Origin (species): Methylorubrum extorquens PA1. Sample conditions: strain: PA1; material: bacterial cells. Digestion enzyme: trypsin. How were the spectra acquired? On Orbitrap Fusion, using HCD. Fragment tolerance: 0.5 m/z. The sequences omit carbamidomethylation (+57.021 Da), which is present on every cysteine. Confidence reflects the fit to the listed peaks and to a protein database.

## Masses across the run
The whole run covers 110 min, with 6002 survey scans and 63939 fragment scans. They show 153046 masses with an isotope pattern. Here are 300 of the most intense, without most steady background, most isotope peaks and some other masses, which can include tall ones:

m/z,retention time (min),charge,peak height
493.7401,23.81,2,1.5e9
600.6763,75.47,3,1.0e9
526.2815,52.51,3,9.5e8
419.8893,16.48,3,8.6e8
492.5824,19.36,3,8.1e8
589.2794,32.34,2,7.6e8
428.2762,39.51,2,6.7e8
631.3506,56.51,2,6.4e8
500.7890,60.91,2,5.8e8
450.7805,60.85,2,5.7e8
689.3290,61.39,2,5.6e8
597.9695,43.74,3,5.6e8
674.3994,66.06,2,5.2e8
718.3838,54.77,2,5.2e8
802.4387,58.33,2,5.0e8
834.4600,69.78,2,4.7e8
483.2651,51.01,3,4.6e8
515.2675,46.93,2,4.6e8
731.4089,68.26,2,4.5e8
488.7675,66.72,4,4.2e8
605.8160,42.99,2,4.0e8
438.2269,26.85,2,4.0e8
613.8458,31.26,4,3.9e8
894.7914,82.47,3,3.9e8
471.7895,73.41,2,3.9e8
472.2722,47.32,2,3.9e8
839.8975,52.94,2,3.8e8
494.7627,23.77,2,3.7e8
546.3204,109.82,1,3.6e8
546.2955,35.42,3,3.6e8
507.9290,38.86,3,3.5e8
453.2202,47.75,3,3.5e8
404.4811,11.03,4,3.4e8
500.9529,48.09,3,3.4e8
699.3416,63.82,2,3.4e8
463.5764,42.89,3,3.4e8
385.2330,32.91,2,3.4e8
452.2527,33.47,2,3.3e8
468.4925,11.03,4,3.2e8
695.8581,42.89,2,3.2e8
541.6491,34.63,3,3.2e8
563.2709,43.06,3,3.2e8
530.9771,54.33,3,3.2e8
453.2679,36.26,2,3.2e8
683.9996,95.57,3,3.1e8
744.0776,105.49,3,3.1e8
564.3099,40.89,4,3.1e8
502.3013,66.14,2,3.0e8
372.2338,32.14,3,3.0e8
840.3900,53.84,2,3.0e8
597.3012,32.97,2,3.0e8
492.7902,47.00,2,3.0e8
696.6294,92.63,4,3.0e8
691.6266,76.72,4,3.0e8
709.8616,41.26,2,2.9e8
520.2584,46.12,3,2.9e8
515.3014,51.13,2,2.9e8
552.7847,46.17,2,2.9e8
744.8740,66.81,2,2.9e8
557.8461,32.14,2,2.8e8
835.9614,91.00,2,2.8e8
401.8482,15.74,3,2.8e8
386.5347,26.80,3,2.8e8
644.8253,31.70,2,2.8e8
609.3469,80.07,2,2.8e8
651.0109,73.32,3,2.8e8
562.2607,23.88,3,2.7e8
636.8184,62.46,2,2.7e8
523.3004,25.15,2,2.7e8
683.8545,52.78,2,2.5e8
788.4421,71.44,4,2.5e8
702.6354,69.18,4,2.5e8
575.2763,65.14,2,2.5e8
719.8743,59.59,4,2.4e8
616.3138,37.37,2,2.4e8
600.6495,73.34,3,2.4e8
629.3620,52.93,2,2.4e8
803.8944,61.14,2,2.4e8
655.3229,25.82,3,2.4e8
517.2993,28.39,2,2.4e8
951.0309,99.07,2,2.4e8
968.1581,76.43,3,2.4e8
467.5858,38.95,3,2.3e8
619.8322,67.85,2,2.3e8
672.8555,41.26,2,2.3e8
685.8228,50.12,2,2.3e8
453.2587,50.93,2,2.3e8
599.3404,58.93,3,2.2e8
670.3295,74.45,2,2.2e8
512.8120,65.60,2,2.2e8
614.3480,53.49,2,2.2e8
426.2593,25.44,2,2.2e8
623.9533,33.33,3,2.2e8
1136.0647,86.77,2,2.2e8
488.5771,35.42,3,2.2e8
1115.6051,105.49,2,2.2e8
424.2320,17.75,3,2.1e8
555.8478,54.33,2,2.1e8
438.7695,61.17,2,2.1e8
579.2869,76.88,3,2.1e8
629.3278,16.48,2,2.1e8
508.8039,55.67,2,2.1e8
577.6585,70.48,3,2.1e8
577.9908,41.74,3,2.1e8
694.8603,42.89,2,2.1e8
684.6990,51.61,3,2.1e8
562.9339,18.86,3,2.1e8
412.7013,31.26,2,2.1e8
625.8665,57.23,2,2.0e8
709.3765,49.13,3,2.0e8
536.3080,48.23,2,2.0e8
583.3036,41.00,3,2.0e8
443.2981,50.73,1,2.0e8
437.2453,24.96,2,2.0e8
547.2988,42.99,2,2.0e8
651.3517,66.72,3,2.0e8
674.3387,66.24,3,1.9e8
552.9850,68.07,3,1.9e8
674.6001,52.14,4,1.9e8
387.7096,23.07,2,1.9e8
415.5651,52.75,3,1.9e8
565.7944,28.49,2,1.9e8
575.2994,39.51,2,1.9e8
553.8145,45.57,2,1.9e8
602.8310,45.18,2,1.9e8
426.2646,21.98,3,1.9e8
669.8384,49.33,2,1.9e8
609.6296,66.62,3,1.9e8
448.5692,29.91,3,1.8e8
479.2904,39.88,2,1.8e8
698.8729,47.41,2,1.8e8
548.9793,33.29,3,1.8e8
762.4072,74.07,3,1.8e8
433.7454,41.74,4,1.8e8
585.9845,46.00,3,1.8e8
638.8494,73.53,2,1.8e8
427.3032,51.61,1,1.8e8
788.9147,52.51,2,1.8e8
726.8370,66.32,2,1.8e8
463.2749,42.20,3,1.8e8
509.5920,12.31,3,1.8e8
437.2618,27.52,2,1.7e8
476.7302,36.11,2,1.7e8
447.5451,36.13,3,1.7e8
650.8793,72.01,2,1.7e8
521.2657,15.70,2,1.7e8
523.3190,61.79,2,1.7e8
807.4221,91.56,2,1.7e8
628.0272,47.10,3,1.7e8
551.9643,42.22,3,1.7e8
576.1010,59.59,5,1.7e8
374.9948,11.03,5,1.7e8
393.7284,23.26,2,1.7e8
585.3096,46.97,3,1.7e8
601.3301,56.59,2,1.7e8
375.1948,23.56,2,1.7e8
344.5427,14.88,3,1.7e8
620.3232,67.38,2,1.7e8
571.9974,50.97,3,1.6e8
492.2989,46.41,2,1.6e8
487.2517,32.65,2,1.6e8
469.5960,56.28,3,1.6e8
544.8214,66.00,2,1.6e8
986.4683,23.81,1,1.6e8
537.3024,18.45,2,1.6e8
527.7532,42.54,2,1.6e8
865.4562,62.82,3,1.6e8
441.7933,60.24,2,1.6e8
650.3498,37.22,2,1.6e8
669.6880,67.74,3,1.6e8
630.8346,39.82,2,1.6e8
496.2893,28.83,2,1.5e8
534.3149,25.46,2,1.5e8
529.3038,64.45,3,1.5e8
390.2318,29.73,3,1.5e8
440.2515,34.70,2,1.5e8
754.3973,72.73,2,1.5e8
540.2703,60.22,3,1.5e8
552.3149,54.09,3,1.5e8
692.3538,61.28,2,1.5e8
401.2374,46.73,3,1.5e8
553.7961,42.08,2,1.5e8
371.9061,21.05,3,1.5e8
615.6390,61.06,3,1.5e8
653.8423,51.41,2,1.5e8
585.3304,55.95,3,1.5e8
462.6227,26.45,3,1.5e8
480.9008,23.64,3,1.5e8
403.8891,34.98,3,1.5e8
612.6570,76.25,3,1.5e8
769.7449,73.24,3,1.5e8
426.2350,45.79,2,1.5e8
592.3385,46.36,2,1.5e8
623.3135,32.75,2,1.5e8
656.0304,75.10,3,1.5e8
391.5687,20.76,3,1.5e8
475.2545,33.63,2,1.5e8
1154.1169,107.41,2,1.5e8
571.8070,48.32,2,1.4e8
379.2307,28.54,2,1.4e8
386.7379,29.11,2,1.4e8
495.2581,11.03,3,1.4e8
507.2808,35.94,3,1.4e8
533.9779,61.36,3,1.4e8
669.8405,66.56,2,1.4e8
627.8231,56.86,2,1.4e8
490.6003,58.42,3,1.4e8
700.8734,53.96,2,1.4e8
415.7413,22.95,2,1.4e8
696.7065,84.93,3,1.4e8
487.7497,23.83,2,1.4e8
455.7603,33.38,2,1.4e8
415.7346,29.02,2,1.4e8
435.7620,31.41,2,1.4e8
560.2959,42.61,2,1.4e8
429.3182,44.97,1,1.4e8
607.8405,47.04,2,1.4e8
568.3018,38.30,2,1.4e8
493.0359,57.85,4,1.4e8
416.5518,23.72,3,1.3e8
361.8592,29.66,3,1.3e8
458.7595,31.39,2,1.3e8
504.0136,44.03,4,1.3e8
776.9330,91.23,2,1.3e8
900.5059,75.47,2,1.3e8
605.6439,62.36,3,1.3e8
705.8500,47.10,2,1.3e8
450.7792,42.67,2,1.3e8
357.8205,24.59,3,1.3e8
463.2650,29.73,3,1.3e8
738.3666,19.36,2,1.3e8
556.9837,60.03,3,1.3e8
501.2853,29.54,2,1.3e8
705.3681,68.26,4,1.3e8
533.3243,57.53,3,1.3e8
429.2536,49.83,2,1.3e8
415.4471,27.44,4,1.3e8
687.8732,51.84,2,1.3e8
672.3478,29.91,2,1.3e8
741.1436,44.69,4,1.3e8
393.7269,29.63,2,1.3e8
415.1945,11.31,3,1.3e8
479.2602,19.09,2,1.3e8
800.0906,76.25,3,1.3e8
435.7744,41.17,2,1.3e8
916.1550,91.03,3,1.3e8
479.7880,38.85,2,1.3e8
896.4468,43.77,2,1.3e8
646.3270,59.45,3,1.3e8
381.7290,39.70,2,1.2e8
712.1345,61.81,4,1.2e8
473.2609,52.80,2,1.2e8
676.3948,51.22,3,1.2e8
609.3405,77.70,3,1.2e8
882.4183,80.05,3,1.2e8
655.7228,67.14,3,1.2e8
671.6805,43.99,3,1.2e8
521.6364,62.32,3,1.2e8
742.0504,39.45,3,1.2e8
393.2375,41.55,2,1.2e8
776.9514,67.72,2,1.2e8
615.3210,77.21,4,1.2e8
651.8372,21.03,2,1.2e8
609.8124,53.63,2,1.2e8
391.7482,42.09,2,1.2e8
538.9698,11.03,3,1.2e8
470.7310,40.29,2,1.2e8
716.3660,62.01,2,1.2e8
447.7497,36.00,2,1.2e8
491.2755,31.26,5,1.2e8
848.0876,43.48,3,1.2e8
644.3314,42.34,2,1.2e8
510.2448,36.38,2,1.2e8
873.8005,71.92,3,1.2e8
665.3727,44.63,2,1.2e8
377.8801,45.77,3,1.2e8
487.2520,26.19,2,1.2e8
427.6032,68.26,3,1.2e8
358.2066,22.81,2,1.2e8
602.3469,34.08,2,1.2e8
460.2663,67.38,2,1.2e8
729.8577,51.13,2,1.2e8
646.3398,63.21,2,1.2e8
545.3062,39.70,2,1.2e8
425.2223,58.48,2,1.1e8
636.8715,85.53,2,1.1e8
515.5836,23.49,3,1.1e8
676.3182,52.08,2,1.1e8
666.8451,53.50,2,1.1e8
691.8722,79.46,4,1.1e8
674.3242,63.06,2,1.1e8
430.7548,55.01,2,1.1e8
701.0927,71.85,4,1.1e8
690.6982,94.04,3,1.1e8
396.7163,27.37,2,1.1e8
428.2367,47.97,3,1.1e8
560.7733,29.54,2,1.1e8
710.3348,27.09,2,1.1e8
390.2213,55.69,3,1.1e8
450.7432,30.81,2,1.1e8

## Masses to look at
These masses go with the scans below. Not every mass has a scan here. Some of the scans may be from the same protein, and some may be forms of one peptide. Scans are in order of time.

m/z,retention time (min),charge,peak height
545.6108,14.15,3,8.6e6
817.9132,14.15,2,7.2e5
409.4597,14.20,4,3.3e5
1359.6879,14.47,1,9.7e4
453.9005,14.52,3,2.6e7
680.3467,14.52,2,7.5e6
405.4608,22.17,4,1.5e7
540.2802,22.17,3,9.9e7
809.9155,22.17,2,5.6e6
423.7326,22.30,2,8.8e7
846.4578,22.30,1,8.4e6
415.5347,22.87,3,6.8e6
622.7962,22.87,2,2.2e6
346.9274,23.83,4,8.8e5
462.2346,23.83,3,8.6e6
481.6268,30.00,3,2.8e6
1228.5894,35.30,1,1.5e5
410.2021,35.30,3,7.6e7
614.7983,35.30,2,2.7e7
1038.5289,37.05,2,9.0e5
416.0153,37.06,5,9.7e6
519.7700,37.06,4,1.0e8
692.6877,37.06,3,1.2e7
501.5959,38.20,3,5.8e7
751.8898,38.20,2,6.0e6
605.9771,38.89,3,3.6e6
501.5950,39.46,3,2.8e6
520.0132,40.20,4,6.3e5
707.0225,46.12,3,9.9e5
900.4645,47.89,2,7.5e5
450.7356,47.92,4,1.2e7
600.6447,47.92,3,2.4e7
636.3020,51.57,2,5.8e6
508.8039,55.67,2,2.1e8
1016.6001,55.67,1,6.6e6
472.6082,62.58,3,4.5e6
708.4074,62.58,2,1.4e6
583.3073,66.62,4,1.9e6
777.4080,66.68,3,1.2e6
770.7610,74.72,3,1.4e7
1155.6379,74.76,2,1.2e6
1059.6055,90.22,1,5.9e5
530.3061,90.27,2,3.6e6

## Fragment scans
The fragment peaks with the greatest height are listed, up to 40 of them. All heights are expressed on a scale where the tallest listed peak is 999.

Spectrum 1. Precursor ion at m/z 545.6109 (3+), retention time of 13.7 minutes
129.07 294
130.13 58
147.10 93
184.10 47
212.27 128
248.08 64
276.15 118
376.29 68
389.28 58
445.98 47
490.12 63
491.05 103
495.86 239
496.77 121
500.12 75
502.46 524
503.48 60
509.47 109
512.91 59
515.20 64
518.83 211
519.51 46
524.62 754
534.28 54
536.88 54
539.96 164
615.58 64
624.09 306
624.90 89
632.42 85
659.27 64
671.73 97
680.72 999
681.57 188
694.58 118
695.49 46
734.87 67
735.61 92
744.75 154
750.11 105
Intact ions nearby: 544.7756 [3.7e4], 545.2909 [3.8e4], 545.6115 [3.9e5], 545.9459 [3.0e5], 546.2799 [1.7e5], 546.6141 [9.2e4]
Match: M[+15.9949]KLNEIRDNEGATK, very high
Protein: Large ribosomal subunit protein uL15 (rplO, A9W4S1, Methylorubrum extorquens)
Marked peaks:
m/z 129.07: y1-H2O
m/z 147.10: y1
m/z 276.15: b2
m/z 376.29: y4
m/z 389.28: b3
m/z 445.98: y8^2+
m/z 502.46: y9^2+
m/z 539.96: p-H2O^3+
m/z 624.09: y11^2+
m/z 632.42: b5
m/z 680.72: y12^2+
m/z 694.58: b12^2+
m/z 744.75: y13^2+ or b13^2+

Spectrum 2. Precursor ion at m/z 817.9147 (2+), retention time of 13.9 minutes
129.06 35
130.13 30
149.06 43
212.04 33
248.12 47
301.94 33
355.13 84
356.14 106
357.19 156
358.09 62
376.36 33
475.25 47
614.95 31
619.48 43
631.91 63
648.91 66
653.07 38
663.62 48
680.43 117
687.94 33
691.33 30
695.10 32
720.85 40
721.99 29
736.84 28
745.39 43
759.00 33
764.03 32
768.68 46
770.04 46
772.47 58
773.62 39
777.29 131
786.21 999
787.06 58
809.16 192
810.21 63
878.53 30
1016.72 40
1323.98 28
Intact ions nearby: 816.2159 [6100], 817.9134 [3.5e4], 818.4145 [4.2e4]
Match: M[+15.9949]KLNEIRDNEGATK, high
Protein: Large ribosomal subunit protein uL15 (rplO, A9W4S1, Methylorubrum extorquens)
Marked peaks:
m/z 129.06: y1-H2O
m/z 376.36: y4
m/z 475.25: a4
m/z 619.48: y6
m/z 680.43: y12^2+
m/z 745.39: b6
m/z 809.16: p-H2O^2+
m/z 1016.72: b8

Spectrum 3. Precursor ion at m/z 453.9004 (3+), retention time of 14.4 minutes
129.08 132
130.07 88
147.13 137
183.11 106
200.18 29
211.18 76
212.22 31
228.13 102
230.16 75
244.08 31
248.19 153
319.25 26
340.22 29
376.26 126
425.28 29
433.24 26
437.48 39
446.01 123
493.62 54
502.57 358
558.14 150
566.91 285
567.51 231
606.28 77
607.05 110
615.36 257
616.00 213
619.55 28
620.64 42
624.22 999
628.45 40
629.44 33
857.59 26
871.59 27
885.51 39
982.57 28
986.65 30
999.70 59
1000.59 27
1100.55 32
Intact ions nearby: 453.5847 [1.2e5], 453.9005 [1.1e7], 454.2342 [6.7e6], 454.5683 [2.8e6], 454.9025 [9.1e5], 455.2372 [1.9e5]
Compared with scan 1, this peptide measures about 275.13 Da lighter. Recurring here: that scan's y1, y4, y8^2+, y9^2+ and y11^2+.
Match: LNEIRDNEGATK, very high
Protein: Large ribosomal subunit protein uL15 (rplO, A9W4S1, Methylorubrum extorquens)
Marked peaks:
m/z 129.08: y1-H2O
m/z 147.13: y1
m/z 200.18: a2
m/z 211.18: b2-NH3
m/z 228.13: b2
m/z 230.16: y2-H2O
m/z 248.19: y2
m/z 319.25: y3
m/z 340.22: b3-NH3
m/z 376.26: y4
m/z 446.01: y8^2+
m/z 502.57: y9^2+
m/z 558.14: y10-H2O^2+ or y10-NH3^2+
m/z 566.91: y10^2+
m/z 607.05: b11^2+
m/z 624.22: y11^2+

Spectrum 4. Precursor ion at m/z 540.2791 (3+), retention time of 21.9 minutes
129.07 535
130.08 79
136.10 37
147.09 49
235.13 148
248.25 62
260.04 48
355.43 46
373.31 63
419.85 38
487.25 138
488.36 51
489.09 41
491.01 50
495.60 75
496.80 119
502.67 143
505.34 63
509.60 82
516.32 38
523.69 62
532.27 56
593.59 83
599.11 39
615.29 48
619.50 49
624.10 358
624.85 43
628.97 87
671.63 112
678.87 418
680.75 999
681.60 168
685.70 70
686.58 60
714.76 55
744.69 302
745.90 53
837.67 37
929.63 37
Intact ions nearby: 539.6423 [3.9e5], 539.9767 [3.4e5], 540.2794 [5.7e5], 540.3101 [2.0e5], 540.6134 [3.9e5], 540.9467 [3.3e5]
Against scan 1, this peptide measures about 16.00 Da lighter. Recurring here: scan 1's y1, y9^2+, y11^2+ and y12^2+. Moved by the same mass: that scan's b2 to 260.04, b3 to 373.31.
Match: MKLNEIRDNEGATK, very high
Protein: Large ribosomal subunit protein uL15 (rplO, A9W4S1, Methylorubrum extorquens)
Marked peaks:
m/z 129.07: y1-H2O
m/z 147.09: y1
m/z 248.25: y2
m/z 260.04: b2
m/z 355.43: b3-H2O
m/z 373.31: b3
m/z 487.25: b4
m/z 496.80: y13^3+
m/z 502.67: y9^2+
m/z 505.34: y5
m/z 619.50: y6
m/z 624.10: y11^2+
m/z 671.63: y12-H2O^2+
m/z 680.75: y12^2+
m/z 744.69: y13^2+

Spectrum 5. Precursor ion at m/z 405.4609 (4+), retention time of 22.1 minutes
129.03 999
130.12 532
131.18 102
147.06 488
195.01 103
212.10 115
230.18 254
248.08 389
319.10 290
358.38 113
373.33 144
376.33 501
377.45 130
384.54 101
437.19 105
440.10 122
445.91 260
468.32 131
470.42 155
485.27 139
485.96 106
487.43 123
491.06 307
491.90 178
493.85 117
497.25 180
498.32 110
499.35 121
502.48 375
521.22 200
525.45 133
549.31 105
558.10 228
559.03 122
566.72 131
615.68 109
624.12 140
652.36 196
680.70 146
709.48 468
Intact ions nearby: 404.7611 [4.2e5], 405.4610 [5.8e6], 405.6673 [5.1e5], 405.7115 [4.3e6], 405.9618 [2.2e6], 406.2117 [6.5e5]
The same neutral mass as scan 4, at another charge and at about the same time. Shared peaks include that scan's b3, y1, y2, y9^2+, y11^2+ and y12^2+.
Match: MKLNEIRDNEGATK, very high
Protein: Large ribosomal subunit protein uL15 (rplO, A9W4S1, Methylorubrum extorquens)
Marked peaks:
m/z 129.03: y1-H2O
m/z 147.06: y1
m/z 230.18: y2-H2O
m/z 248.08: y2
m/z 319.10: y3
m/z 373.33: b3
m/z 376.33: y4
m/z 377.45: y4 iso1
m/z 445.91: y8^2+
m/z 502.48: y9^2+
m/z 566.72: y10^2+
m/z 624.12: y11^2+
m/z 680.70: y12^2+

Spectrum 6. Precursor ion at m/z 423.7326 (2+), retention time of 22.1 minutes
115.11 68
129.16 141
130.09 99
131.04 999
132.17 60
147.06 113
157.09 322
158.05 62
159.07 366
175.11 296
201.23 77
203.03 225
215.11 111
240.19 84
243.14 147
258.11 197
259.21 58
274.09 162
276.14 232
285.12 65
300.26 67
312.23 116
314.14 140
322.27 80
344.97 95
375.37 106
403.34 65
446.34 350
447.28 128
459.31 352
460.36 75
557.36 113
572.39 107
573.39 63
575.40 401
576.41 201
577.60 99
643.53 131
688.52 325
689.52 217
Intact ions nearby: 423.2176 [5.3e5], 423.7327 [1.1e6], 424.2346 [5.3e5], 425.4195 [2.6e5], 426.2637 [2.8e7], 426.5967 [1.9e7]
Match: SAIEAVEK, very high
Protein: Large ribosomal subunit protein uL15 (rplO, A9W4S1, Methylorubrum extorquens)
Marked peaks:
m/z 129.16: y1-H2O
m/z 131.04: a2
m/z 147.06: y1
m/z 159.07: b2
m/z 276.14: y2
m/z 344.97: y6^2+
m/z 375.37: y3
m/z 446.34: y4
m/z 447.28: y4 iso1
m/z 557.36: y5-H2O
m/z 575.40: y5
m/z 576.41: y5 iso1
m/z 688.52: y6

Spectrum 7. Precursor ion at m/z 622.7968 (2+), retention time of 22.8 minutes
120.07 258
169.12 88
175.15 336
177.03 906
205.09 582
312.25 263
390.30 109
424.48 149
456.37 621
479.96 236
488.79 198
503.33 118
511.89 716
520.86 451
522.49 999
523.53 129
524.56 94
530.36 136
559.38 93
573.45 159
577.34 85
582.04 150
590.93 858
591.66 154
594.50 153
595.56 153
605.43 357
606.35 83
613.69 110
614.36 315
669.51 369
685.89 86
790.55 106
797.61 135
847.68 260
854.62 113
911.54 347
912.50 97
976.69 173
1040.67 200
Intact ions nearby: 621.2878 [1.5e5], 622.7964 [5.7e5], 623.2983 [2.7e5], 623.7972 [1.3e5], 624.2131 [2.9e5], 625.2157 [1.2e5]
Match: GFEGGQM[+15.9949]PLHR, very high
Protein: Large ribosomal subunit protein uL15 (rplO, A9W4S1, Methylorubrum extorquens)
Marked peaks:
m/z 120.07: Imm-F
m/z 175.15: y1
m/z 177.03: a2
m/z 205.09: b2
m/z 312.25: y2
m/z 456.37: y8^2+
m/z 520.86: y9^2+
m/z 522.49: y4
m/z 523.53: y4 iso1
m/z 559.38: b6-NH3
m/z 594.50: y10^2+
m/z 613.69: p-H2O^2+
m/z 669.51: y5
m/z 797.61: y6
m/z 854.62: y7
m/z 911.54: y8
m/z 912.50: y8 iso1
m/z 1040.67: y9

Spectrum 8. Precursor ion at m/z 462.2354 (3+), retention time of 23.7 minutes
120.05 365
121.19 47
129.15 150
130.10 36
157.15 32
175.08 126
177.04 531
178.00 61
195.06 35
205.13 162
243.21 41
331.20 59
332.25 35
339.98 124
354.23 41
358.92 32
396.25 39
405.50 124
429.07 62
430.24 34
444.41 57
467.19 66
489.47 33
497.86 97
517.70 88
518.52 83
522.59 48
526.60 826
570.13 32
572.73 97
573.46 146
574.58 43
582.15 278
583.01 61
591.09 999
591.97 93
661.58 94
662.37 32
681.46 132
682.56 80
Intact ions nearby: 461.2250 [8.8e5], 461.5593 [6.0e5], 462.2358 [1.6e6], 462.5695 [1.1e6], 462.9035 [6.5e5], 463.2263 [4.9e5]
Relative to scan 7, this peptide measures about 140.11 Da heavier. Recurring here: that scan's b2 and y1. Moved by the same mass, divided by the ion's charge: that scan's y8^2+ to 526.60 (y9^2+ here), y9^2+ to 591.09 (y10^2+ here).
Match: GFEGGQMPLHRR, very high
Protein: Large ribosomal subunit protein uL15 (rplO, A9W4S1, Methylorubrum extorquens)
Marked peaks:
m/z 120.05: Imm-F
m/z 175.08: y1
m/z 177.04: a2
m/z 205.13: b2
m/z 331.20: y2
m/z 339.98: y5^2+
m/z 354.23: b7^2+
m/z 405.50: y6^2+
m/z 497.86: y8^2+
m/z 526.60: y9^2+
m/z 591.09: y10^2+

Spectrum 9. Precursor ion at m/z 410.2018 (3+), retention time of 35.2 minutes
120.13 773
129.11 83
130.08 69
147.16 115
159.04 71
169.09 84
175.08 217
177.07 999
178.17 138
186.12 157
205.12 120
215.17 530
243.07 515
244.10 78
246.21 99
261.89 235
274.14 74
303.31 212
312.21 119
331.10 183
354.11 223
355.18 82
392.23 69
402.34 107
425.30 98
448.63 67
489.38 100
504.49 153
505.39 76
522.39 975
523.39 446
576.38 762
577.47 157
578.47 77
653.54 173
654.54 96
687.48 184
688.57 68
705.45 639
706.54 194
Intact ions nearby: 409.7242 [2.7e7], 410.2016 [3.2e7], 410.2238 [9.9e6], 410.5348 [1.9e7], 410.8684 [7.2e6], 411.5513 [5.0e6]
Relative to scan 7, this peptide measures about 16.00 Da lighter. Shared peaks include scan 7's b2, y1, y2 and y4. Shifted by that mass, divided by the ion's charge: that scan's y5 to 653.54, y8^2+ to 448.63.
Match: GFEGGQMPLHR, very high
Protein: Large ribosomal subunit protein uL15 (rplO, A9W4S1, Methylorubrum extorquens)
Marked peaks:
m/z 120.13: Imm-F
m/z 175.08: y1
m/z 177.07: a2
m/z 205.12: b2
m/z 261.89: y4^2+
m/z 312.21: y2
m/z 354.11: b7^2+
m/z 425.30: y3
m/z 448.63: y8^2+
m/z 522.39: y4
m/z 523.39: y4 iso1
m/z 576.38: b6
m/z 577.47: b6 iso1
m/z 653.54: y5
m/z 654.54: y5 iso1

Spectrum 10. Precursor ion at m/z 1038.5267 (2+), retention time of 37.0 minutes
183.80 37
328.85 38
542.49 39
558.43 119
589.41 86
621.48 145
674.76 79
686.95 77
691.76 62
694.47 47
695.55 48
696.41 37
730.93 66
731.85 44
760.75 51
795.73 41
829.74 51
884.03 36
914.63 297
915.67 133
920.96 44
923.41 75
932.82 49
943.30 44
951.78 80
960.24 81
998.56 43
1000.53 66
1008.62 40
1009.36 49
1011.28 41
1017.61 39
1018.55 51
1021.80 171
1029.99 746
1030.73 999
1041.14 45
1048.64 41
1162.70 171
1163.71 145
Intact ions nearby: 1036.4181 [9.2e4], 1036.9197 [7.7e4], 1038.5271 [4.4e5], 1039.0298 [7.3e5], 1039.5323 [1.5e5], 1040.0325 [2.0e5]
Match: RGFNNIHAHDLNEVNLGR, high
Protein: Large ribosomal subunit protein uL15 (rplO, A9W4S1, Methylorubrum extorquens)
Marked peaks:
m/z 558.43: y5
m/z 589.41: b5
m/z 914.63: y8
m/z 915.67: y8 iso1
m/z 951.78: b17^2+ or y17-H2O^2+
m/z 1029.99: p-H2O^2+
m/z 1162.70: b10
m/z 1163.71: b10 iso1

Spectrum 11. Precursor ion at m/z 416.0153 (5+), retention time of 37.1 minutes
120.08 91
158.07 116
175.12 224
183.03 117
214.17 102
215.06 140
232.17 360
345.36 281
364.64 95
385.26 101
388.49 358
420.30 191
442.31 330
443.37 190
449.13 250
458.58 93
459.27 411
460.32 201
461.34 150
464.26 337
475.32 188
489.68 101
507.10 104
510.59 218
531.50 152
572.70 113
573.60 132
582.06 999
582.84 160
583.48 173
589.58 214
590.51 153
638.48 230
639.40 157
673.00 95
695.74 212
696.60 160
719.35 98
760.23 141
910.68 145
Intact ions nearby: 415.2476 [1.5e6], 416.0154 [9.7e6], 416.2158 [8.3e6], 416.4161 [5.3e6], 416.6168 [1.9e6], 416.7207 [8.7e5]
Match: RGFNNIHAHDLNEVNLGR, very high
Protein: Large ribosomal subunit protein uL15 (rplO, A9W4S1, Methylorubrum extorquens)
Marked peaks:
m/z 120.08: Imm-F
m/z 158.07: y1-NH3
m/z 175.12: y1
m/z 214.17: b2
m/z 232.17: y2
m/z 345.36: y3
m/z 388.49: b10^3+
m/z 442.31: y4-NH3
m/z 459.27: y4
m/z 464.26: b12^3+
m/z 475.32: b4
m/z 582.06: b10^2+
m/z 638.48: b11^2+
m/z 695.74: b12^2+
m/z 760.23: b13^2+
m/z 910.68: b8

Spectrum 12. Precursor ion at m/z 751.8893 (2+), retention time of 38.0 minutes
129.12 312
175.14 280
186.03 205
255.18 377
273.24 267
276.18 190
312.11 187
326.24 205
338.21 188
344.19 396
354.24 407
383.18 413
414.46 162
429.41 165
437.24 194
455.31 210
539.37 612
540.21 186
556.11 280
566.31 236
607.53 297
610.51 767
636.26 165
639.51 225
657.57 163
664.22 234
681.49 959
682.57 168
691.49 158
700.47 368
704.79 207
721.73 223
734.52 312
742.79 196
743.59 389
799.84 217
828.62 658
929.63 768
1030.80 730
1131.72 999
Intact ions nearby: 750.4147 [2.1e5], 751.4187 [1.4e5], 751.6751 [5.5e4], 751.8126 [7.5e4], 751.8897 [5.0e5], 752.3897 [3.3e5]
Match: AGGSVTTTFAAGVAHR, very high
Protein: Large ribosomal subunit protein uL15 (rplO, A9W4S1, Methylorubrum extorquens)
Marked peaks:
m/z 129.12: b2
m/z 175.14: y1
m/z 186.03: b3
m/z 255.18: b4-H2O
m/z 273.24: b4
m/z 312.11: y2
m/z 354.24: b5-H2O
m/z 383.18: y3
m/z 455.31: b6-H2O
m/z 539.37: y5
m/z 540.21: y5 iso1
m/z 566.31: y11^2+
m/z 610.51: y6
m/z 657.57: b8-H2O
m/z 681.49: y7
m/z 682.57: y7 iso1
m/z 742.79: p-H2O^2+
m/z 828.62: y8
m/z 929.63: y9
m/z 1030.80: y10
m/z 1131.72: y11

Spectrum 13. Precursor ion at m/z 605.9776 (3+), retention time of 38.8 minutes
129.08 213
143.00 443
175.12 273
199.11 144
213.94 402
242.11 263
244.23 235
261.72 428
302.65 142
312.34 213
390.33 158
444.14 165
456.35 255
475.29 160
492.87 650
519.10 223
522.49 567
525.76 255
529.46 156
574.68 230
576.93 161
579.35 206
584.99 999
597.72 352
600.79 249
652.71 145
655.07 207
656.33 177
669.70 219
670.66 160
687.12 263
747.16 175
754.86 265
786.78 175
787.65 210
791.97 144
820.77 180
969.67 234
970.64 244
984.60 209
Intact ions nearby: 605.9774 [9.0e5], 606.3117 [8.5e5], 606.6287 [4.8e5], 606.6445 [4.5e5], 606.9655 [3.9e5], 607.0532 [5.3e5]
Relative to scan 7, this peptide measures about 571.33 Da heavier. The peaks in common include scan 7's y1, y2, y4 and y8^2+.
Match: SGVSIKGFEGGQM[+15.9949]PLHR, high
Protein: Large ribosomal subunit protein uL15 (rplO, A9W4S1, Methylorubrum extorquens)
Marked peaks:
m/z 175.12: y1
m/z 244.23: b3
m/z 261.72: y4^2+
m/z 312.34: y2
m/z 456.35: y8^2+
m/z 522.49: y4
m/z 574.68: b12^2+
m/z 687.12: y12^2+

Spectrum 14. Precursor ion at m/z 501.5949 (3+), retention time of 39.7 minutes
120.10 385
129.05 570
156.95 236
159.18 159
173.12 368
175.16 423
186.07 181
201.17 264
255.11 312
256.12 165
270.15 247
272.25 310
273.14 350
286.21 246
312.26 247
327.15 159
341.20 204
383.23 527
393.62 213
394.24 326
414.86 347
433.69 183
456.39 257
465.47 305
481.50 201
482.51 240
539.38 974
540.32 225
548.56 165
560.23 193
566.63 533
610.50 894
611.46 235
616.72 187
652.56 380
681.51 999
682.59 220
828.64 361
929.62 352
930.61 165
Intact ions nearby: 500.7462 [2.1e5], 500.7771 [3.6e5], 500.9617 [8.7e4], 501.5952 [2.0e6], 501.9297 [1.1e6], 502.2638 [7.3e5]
The same neutral mass as scan 12, in a different charge state, but 2 min later. The peaks in common include scan 12's y2, y3, y5, y6, y7, y8, y9 and y11^2+.
Match: AGGSVTTTFAAGVAHR, very high
Protein: Large ribosomal subunit protein uL15 (rplO, A9W4S1, Methylorubrum extorquens)
Marked peaks:
m/z 120.10: Imm-F
m/z 129.05: b2
m/z 156.95: y2^2+
m/z 175.16: y1
m/z 186.07: b3
m/z 255.11: b4-H2O
m/z 270.15: y5^2+
m/z 273.14: b4
m/z 312.26: y2
m/z 341.20: y7^2+
m/z 383.23: y3
m/z 414.86: y8^2+
m/z 465.47: y9^2+
m/z 482.51: y4
m/z 539.38: y5
m/z 540.32: y5 iso1
m/z 566.63: y11^2+
m/z 610.50: y6
m/z 611.46: y6 iso1
m/z 681.51: y7
m/z 682.59: y7 iso1
m/z 828.64: y8
m/z 929.62: y9
m/z 930.61: y9 iso1

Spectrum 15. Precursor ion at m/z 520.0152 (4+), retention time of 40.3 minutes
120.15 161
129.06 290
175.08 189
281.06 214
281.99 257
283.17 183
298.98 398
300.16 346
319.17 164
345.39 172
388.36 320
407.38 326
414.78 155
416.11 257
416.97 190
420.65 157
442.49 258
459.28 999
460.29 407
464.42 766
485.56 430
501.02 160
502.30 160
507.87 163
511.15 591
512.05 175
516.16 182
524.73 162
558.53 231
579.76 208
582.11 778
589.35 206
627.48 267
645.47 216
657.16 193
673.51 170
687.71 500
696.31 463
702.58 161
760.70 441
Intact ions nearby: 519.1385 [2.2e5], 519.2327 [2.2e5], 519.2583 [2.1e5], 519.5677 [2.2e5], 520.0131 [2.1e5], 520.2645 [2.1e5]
Match: RGFNN[+0.9840]IHAHDLNEVNLGR, very low; alternatively RGFNNIHAHDLN[+0.9840]EVNLGR, very low; alternatively RGFN[+0.9840]NIHAHDLNEVNLGR, very low
Too few site-determining ions to place the modification firmly.
Protein: Large ribosomal subunit protein uL15 (rplO, A9W4S1, Methylorubrum extorquens), if the peptide is right
Marked peaks (best match):
m/z 120.15: Imm-F
m/z 175.08: y1
m/z 345.39: y3
m/z 459.28: y4
m/z 460.29: y4 iso1
m/z 464.42: b12^3+
m/z 558.53: y5
m/z 687.71: y6
m/z 696.31: b12^2+
m/z 760.70: b13^2+

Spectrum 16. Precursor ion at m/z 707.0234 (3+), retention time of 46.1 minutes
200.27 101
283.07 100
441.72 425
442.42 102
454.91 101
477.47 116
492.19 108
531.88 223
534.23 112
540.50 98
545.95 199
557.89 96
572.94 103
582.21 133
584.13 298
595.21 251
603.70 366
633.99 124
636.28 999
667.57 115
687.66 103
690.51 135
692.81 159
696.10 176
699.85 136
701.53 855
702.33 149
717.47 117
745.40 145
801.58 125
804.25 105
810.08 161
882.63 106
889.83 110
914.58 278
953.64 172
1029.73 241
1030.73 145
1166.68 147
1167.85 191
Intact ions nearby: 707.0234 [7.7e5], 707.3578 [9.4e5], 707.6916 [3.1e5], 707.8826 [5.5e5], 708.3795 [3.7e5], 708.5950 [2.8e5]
Match: [+43.0058]-RGFNNIHAHDLNEVNLGR, moderate
Protein: Large ribosomal subunit protein uL15 (rplO, A9W4S1, Methylorubrum extorquens), if the peptide is right
Marked peaks:
m/z 200.27: b1
m/z 441.72: b7^2+
m/z 477.47: b8^2+
m/z 540.50: y5-H2O
m/z 545.95: b9^2+
m/z 572.94: y15^3+
m/z 584.13: y10^2+
m/z 603.70: b10^2+
m/z 687.66: y6
m/z 745.40: b6
m/z 801.58: y7 or y14^2+
m/z 882.63: b7
m/z 914.58: y8
m/z 953.64: b8
m/z 1029.73: y9
m/z 1030.73: y9 iso1
m/z 1166.68: y10

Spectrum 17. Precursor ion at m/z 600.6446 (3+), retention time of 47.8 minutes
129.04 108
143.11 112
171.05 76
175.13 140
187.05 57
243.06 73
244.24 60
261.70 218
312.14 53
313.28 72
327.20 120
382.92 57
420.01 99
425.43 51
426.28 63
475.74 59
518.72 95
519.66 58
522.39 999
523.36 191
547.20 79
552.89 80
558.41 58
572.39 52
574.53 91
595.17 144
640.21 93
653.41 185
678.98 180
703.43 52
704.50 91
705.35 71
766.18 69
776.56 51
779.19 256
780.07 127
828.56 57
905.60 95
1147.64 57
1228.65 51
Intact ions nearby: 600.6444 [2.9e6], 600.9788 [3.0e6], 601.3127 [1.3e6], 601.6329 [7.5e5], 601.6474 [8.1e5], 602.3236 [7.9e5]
Compared with scan 13, this peptide measures about 16.00 Da lighter. The peaks in common include scan 13's b12^2+, y1, y2, y4 and y4^2+. Moved by the same mass, divided by the ion's charge: that scan's y12^2+ to 678.98.
Match: SGVSIKGFEGGQMPLHR, very high
Protein: Large ribosomal subunit protein uL15 (rplO, A9W4S1, Methylorubrum extorquens)
Marked peaks:
m/z 175.13: y1
m/z 261.70: y4^2+
m/z 312.14: y2
m/z 313.28: b4-H2O
m/z 327.20: y5^2+
m/z 420.01: y7^2+
m/z 425.43: y3
m/z 426.28: b5-H2O
m/z 522.39: y4
m/z 523.36: y4 iso1
m/z 552.89: y15^3+
m/z 572.39: b6
m/z 574.53: b12^2+
m/z 640.21: b13^2+
m/z 653.41: y5
m/z 678.98: y12^2+
m/z 776.56: b8
m/z 779.19: y14^2+
m/z 828.56: y15^2+
m/z 905.60: b9
m/z 1147.64: b12
m/z 1228.65: y11

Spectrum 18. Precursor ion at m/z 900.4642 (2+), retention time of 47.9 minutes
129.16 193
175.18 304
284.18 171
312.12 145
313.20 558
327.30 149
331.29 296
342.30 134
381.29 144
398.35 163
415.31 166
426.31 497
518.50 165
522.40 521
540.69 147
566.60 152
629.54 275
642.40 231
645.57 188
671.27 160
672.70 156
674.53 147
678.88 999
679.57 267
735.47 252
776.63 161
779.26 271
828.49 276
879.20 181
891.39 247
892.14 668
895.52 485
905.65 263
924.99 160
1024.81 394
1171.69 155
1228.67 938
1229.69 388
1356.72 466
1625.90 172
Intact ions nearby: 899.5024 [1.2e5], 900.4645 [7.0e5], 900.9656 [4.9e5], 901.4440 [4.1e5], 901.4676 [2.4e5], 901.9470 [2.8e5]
The same neutral mass as scan 17, at another charge and at about the same time. Shared peaks include that scan's b9, y1, y2, y4, y11, y12^2+, y14^2+ and y15^2+.
Match: SGVSIKGFEGGQMPLHR, very high
Protein: Large ribosomal subunit protein uL15 (rplO, A9W4S1, Methylorubrum extorquens)
Marked peaks:
m/z 175.18: y1
m/z 312.12: y2
m/z 313.20: b4-H2O
m/z 331.29: b4
m/z 426.31: b5-H2O
m/z 522.40: y4
m/z 629.54: b7
m/z 678.88: y12^2+
m/z 735.47: y13^2+
m/z 776.63: b8
m/z 779.26: y14^2+
m/z 828.49: y15^2+
m/z 891.39: p-H2O^2+
m/z 895.52: y8
m/z 905.65: b9
m/z 1024.81: y9
m/z 1171.69: y10
m/z 1228.67: y11
m/z 1229.69: y11 iso1
m/z 1356.72: y12
m/z 1625.90: b16

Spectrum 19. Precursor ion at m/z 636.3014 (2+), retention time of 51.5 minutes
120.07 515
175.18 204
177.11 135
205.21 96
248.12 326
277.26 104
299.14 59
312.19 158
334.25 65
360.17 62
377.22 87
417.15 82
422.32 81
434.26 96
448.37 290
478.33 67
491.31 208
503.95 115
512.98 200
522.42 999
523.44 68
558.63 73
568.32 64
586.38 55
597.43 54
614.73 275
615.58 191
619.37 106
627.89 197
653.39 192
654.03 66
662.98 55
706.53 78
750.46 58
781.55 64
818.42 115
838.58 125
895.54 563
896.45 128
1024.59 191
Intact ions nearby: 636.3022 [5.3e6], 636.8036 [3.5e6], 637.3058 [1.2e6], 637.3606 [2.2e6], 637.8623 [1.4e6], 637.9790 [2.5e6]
Compared with scan 9, the neutral mass is about 43.00 Da heavier. Recurring here: that scan's y1, y2, y4, y5 and y8^2+. Shifted by that mass: that scan's b2 to 248.12, b6 to 619.37.
Match: [+43.0058]-GFEGGQMPLHR, high
Protein: Large ribosomal subunit protein uL15 (rplO, A9W4S1, Methylorubrum extorquens)
Marked peaks:
m/z 120.07: Imm-F
m/z 175.18: y1
m/z 248.12: b2
m/z 312.19: y2
m/z 360.17: b3-NH3
m/z 377.22: b3
m/z 434.26: b4
m/z 448.37: y8^2+
m/z 491.31: b5
m/z 503.95: y9-H2O^2+
m/z 512.98: y9^2+
m/z 522.42: y4
m/z 523.44: y4 iso1
m/z 586.38: y10^2+
m/z 619.37: b6
m/z 653.39: y5
m/z 750.46: b7
m/z 781.55: y6
m/z 838.58: y7
m/z 895.54: y8
m/z 896.45: y8 iso1
m/z 1024.59: y9

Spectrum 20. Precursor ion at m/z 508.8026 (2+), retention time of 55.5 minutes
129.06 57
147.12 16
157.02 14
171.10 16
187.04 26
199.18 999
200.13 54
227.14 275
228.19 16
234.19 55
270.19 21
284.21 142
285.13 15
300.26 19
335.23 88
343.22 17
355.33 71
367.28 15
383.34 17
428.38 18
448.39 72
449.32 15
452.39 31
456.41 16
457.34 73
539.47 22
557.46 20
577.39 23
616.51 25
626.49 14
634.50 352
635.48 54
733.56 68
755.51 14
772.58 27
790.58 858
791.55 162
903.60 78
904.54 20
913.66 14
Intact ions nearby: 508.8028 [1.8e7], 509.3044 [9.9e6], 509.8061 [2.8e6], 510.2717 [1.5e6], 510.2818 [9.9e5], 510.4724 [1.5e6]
Match: LLGVGELTSK, very high
Protein: Large ribosomal subunit protein uL15 (rplO, A9W4S1, Methylorubrum extorquens)
Marked peaks:
m/z 129.06: y1-H2O
m/z 199.18: a2
m/z 227.14: b2
m/z 234.19: y2
m/z 284.21: b3
m/z 335.23: y3
m/z 355.33: a4
m/z 448.39: y4
m/z 449.32: y4 iso1
m/z 452.39: y9^2+
m/z 577.39: y5
m/z 616.51: y6-H2O
m/z 634.50: y6
m/z 635.48: y6 iso1
m/z 733.56: y7
m/z 772.58: y8-H2O
m/z 790.58: y8
m/z 791.55: y8 iso1
m/z 903.60: y9
m/z 904.54: y9 iso1

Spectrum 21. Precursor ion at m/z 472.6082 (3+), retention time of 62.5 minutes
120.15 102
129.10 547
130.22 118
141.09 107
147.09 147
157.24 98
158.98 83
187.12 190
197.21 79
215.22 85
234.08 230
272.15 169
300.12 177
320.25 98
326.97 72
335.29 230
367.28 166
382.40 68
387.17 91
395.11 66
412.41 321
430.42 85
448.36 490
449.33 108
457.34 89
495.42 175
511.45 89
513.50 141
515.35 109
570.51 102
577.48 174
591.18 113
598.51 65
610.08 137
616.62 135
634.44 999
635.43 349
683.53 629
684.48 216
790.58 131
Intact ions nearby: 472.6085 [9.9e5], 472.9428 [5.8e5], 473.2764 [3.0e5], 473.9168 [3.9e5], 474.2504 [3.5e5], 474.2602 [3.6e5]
Relative to scan 20, the neutral mass is about 399.21 Da heavier. Recurring here: that scan's y2, y3, y4, y5, y6 and y8. Moved by the same mass: scan 20's b3 to 683.53 (b7 here).
Match: DGVKLLGVGELTSK, very high
Protein: Large ribosomal subunit protein uL15 (rplO, A9W4S1, Methylorubrum extorquens)
Marked peaks:
m/z 129.10: y1-H2O
m/z 147.09: y1
m/z 234.08: y2
m/z 272.15: b3
m/z 335.29: y3
m/z 367.28: y7^2+
m/z 430.42: y4-H2O
m/z 448.36: y4
m/z 449.33: y4 iso1
m/z 495.42: b5-H2O
m/z 513.50: b5
m/z 577.48: y5
m/z 598.51: a6
m/z 634.44: y6
m/z 683.53: b7
m/z 684.48: b7 iso1
m/z 790.58: y8

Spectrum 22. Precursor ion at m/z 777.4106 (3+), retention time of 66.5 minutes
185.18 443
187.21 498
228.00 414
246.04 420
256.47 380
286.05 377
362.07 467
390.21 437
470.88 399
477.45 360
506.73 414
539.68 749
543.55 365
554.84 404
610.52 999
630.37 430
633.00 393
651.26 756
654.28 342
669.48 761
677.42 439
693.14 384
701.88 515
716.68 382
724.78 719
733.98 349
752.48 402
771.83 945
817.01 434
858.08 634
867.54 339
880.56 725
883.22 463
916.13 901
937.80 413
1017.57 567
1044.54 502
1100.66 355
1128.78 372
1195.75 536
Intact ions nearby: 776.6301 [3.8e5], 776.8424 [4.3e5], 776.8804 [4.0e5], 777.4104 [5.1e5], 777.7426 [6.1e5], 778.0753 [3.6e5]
Match: SAIEAVEKAGGSVTTTFAAGVAHR, high
Protein: Large ribosomal subunit protein uL15 (rplO, A9W4S1, Methylorubrum extorquens)
Marked peaks:
m/z 610.52: y6
m/z 651.26: b14^2+
m/z 716.68: y15^2+
m/z 880.56: y18^2+
m/z 1100.66: b12

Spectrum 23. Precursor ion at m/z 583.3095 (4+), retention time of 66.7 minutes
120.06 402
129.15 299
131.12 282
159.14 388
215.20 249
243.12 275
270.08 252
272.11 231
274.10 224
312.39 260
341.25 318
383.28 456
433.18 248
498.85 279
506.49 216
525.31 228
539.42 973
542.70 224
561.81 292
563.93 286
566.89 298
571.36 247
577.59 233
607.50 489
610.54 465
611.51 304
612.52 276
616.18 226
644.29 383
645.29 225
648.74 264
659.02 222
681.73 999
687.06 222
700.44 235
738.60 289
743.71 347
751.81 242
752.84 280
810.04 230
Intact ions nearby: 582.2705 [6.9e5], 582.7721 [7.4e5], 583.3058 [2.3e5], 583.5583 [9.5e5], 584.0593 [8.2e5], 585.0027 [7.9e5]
Against scan 12, the neutral mass is about 827.44 Da heavier. The peaks in common include scan 12's y2, y3, y5, y6 and y7.
Match: SAIEAVEKAGGSVTTTFAAGVAHR, very high
Protein: Large ribosomal subunit protein uL15 (rplO, A9W4S1, Methylorubrum extorquens)
Marked peaks:
m/z 120.06: Imm-F
m/z 131.12: a2
m/z 159.14: b2
m/z 272.11: b3
m/z 312.39: y2
m/z 341.25: y7^2+
m/z 383.28: y3
m/z 539.42: y5
m/z 571.36: b6
m/z 610.54: y6
m/z 616.18: y12^2+
m/z 644.29: y20^3+
m/z 681.73: y7
m/z 700.44: b7

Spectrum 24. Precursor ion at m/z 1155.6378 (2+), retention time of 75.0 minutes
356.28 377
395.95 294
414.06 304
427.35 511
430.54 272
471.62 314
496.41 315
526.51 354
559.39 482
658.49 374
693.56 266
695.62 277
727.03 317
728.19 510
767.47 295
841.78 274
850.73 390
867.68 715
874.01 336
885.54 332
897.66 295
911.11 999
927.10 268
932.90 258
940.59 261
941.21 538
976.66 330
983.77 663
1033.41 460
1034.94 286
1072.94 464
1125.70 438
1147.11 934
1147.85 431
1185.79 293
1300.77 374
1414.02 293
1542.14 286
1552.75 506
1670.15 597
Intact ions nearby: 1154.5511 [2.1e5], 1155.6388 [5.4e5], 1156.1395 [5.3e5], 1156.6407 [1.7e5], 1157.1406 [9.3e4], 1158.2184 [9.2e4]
Match: VQQAVDAGKLDANAAVTVEALVK, very high
Protein: Large ribosomal subunit protein uL15 (rplO, A9W4S1, Methylorubrum extorquens)
Marked peaks:
m/z 356.28: b3
m/z 427.35: b4
m/z 430.54: y4
m/z 526.51: b5
m/z 559.39: y5
m/z 658.49: y6
m/z 727.03: b15^2+
m/z 767.47: b16-H2O^2+
m/z 897.66: b9
m/z 941.21: b19^2+
m/z 976.66: b20^2+
m/z 1125.70: b11
m/z 1185.79: y12
m/z 1300.77: y13
m/z 1414.02: y14
m/z 1542.14: y15
m/z 1670.15: y17

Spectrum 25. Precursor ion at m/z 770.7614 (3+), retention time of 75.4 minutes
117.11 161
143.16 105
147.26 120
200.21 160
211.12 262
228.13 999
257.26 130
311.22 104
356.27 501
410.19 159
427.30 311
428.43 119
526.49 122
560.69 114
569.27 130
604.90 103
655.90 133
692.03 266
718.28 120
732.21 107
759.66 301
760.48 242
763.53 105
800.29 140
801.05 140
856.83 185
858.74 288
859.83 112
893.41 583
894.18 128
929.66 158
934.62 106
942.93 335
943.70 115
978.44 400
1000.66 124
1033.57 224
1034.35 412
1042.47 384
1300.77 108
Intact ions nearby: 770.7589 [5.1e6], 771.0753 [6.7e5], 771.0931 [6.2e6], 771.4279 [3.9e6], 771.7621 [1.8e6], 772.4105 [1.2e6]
The same neutral mass as scan 24, at another charge and at about the same time. Shared peaks include that scan's b3, b4, b5 and y13.
Match: VQQAVDAGKLDANAAVTVEALVK, very high
Protein: Large ribosomal subunit protein uL15 (rplO, A9W4S1, Methylorubrum extorquens)
Marked peaks:
m/z 147.26: y1
m/z 200.21: a2
m/z 211.12: b2-NH3
m/z 228.13: b2
m/z 356.27: b3
m/z 410.19: b4-NH3
m/z 427.30: b4
m/z 428.43: b4 iso1
m/z 526.49: b5
m/z 655.90: b13^2+
m/z 759.66: y7
m/z 800.29: y16^2+
m/z 858.74: y8
m/z 859.83: y8 iso1
m/z 893.41: y18^2+
m/z 929.66: y9
m/z 942.93: y19^2+
m/z 978.44: y20^2+
m/z 1000.66: y10
m/z 1042.47: y21^2+
m/z 1300.77: y13

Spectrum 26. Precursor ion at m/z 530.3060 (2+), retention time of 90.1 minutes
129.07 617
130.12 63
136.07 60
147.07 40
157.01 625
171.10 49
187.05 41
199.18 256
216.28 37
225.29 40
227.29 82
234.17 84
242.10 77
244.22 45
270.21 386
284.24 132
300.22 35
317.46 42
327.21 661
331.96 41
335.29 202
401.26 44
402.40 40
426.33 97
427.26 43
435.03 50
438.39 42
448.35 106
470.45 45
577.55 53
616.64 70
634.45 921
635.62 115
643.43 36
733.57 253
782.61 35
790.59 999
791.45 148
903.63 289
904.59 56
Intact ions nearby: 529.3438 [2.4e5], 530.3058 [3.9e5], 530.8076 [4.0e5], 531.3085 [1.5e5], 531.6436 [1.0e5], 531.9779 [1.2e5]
Against scan 20, this peptide measures about 43.01 Da heavier. Recurring here: scan 20's y2, y3, y4, y6, y7, y8 and y9. Shifted by that mass: scan 20's b2 to 270.21, b3 to 327.21.
Match: [+43.0058]-LLGVGELTSK, high
Protein: Large ribosomal subunit protein uL15 (rplO, A9W4S1, Methylorubrum extorquens)
Marked peaks:
m/z 129.07: a1 or y1-H2O
m/z 147.07: y1
m/z 157.01: b1
m/z 216.28: y2-H2O
m/z 234.17: y2
m/z 270.21: b2
m/z 327.21: b3
m/z 335.29: y3
m/z 426.33: b4
m/z 448.35: y4
m/z 634.45: y6
m/z 635.62: y6 iso1
m/z 733.57: y7
m/z 790.59: y8
m/z 791.45: y8 iso1
m/z 903.63: y9
m/z 904.59: y9 iso1

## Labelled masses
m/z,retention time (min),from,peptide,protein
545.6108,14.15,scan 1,M[+15.9949]KLNEIRDNEGATK,rplO
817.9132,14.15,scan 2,M[+15.9949]KLNEIRDNEGATK,rplO
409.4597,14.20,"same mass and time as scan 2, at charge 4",M[+15.9949]KLNEIRDNEGATK,rplO
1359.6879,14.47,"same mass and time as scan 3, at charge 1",LNEIRDNEGATK,rplO
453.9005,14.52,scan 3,LNEIRDNEGATK,rplO
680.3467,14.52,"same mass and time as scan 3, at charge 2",LNEIRDNEGATK,rplO
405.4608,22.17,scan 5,MKLNEIRDNEGATK,rplO
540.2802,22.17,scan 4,MKLNEIRDNEGATK,rplO
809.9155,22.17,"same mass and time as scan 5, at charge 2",MKLNEIRDNEGATK,rplO
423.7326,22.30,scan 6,SAIEAVEK,rplO
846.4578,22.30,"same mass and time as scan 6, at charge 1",SAIEAVEK,rplO
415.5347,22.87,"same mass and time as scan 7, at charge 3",GFEGGQM[+15.9949]PLHR,rplO
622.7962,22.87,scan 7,GFEGGQM[+15.9949]PLHR,rplO
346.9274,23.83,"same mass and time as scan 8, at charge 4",GFEGGQMPLHRR,rplO
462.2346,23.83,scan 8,GFEGGQMPLHRR,rplO
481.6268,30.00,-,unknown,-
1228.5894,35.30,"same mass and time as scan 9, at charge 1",GFEGGQMPLHR,rplO
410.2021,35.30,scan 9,GFEGGQMPLHR,rplO
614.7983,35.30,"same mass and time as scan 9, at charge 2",GFEGGQMPLHR,rplO
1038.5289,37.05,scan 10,RGFNNIHAHDLNEVNLGR,rplO
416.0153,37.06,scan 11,RGFNNIHAHDLNEVNLGR,rplO
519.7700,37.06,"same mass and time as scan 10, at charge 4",RGFNNIHAHDLNEVNLGR,rplO
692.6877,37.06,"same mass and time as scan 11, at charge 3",RGFNNIHAHDLNEVNLGR,rplO
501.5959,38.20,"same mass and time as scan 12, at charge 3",AGGSVTTTFAAGVAHR,rplO
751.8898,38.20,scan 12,AGGSVTTTFAAGVAHR,rplO
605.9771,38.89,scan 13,SGVSIKGFEGGQM[+15.9949]PLHR,rplO
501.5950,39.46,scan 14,AGGSVTTTFAAGVAHR,rplO
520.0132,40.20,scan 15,RGFNN[+0.9840]IHAHDLNEVNLGR (only a guess),"rplO, if the peptide is right"
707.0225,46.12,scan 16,[+43.0058]-RGFNNIHAHDLNEVNLGR (uncertain),"rplO, if the peptide is right"
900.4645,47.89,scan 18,SGVSIKGFEGGQMPLHR,rplO
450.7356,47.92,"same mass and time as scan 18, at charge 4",SGVSIKGFEGGQMPLHR,rplO
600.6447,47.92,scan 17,SGVSIKGFEGGQMPLHR,rplO
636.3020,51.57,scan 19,[+43.0058]-GFEGGQMPLHR,rplO
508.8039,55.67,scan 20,LLGVGELTSK,rplO
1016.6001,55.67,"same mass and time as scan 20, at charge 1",LLGVGELTSK,rplO
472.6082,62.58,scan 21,DGVKLLGVGELTSK,rplO
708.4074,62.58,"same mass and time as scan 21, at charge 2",DGVKLLGVGELTSK,rplO
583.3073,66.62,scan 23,SAIEAVEKAGGSVTTTFAAGVAHR,rplO
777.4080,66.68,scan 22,SAIEAVEKAGGSVTTTFAAGVAHR,rplO
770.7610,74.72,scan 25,VQQAVDAGKLDANAAVTVEALVK,rplO
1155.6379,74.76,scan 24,VQQAVDAGKLDANAAVTVEALVK,rplO
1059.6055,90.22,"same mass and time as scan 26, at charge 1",[+43.0058]-LLGVGELTSK,rplO
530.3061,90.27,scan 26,[+43.0058]-LLGVGELTSK,rplO

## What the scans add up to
- Scans 1, 2, 3, 4, 5, 6, 7, 8, 9, 10, 11, 12, 13, 14, 17, 18, 19, 20, 21, 22, 23, 24, 25 and 26: 12 peptides of Large ribosomal subunit protein uL15 (rplO, A9W4S1, Methylorubrum extorquens). These scans cover residues 1-14, 42-59, 63-103, 112-125 and 136-159 of its 169 residues. Scans 15 and 16 may belong here too.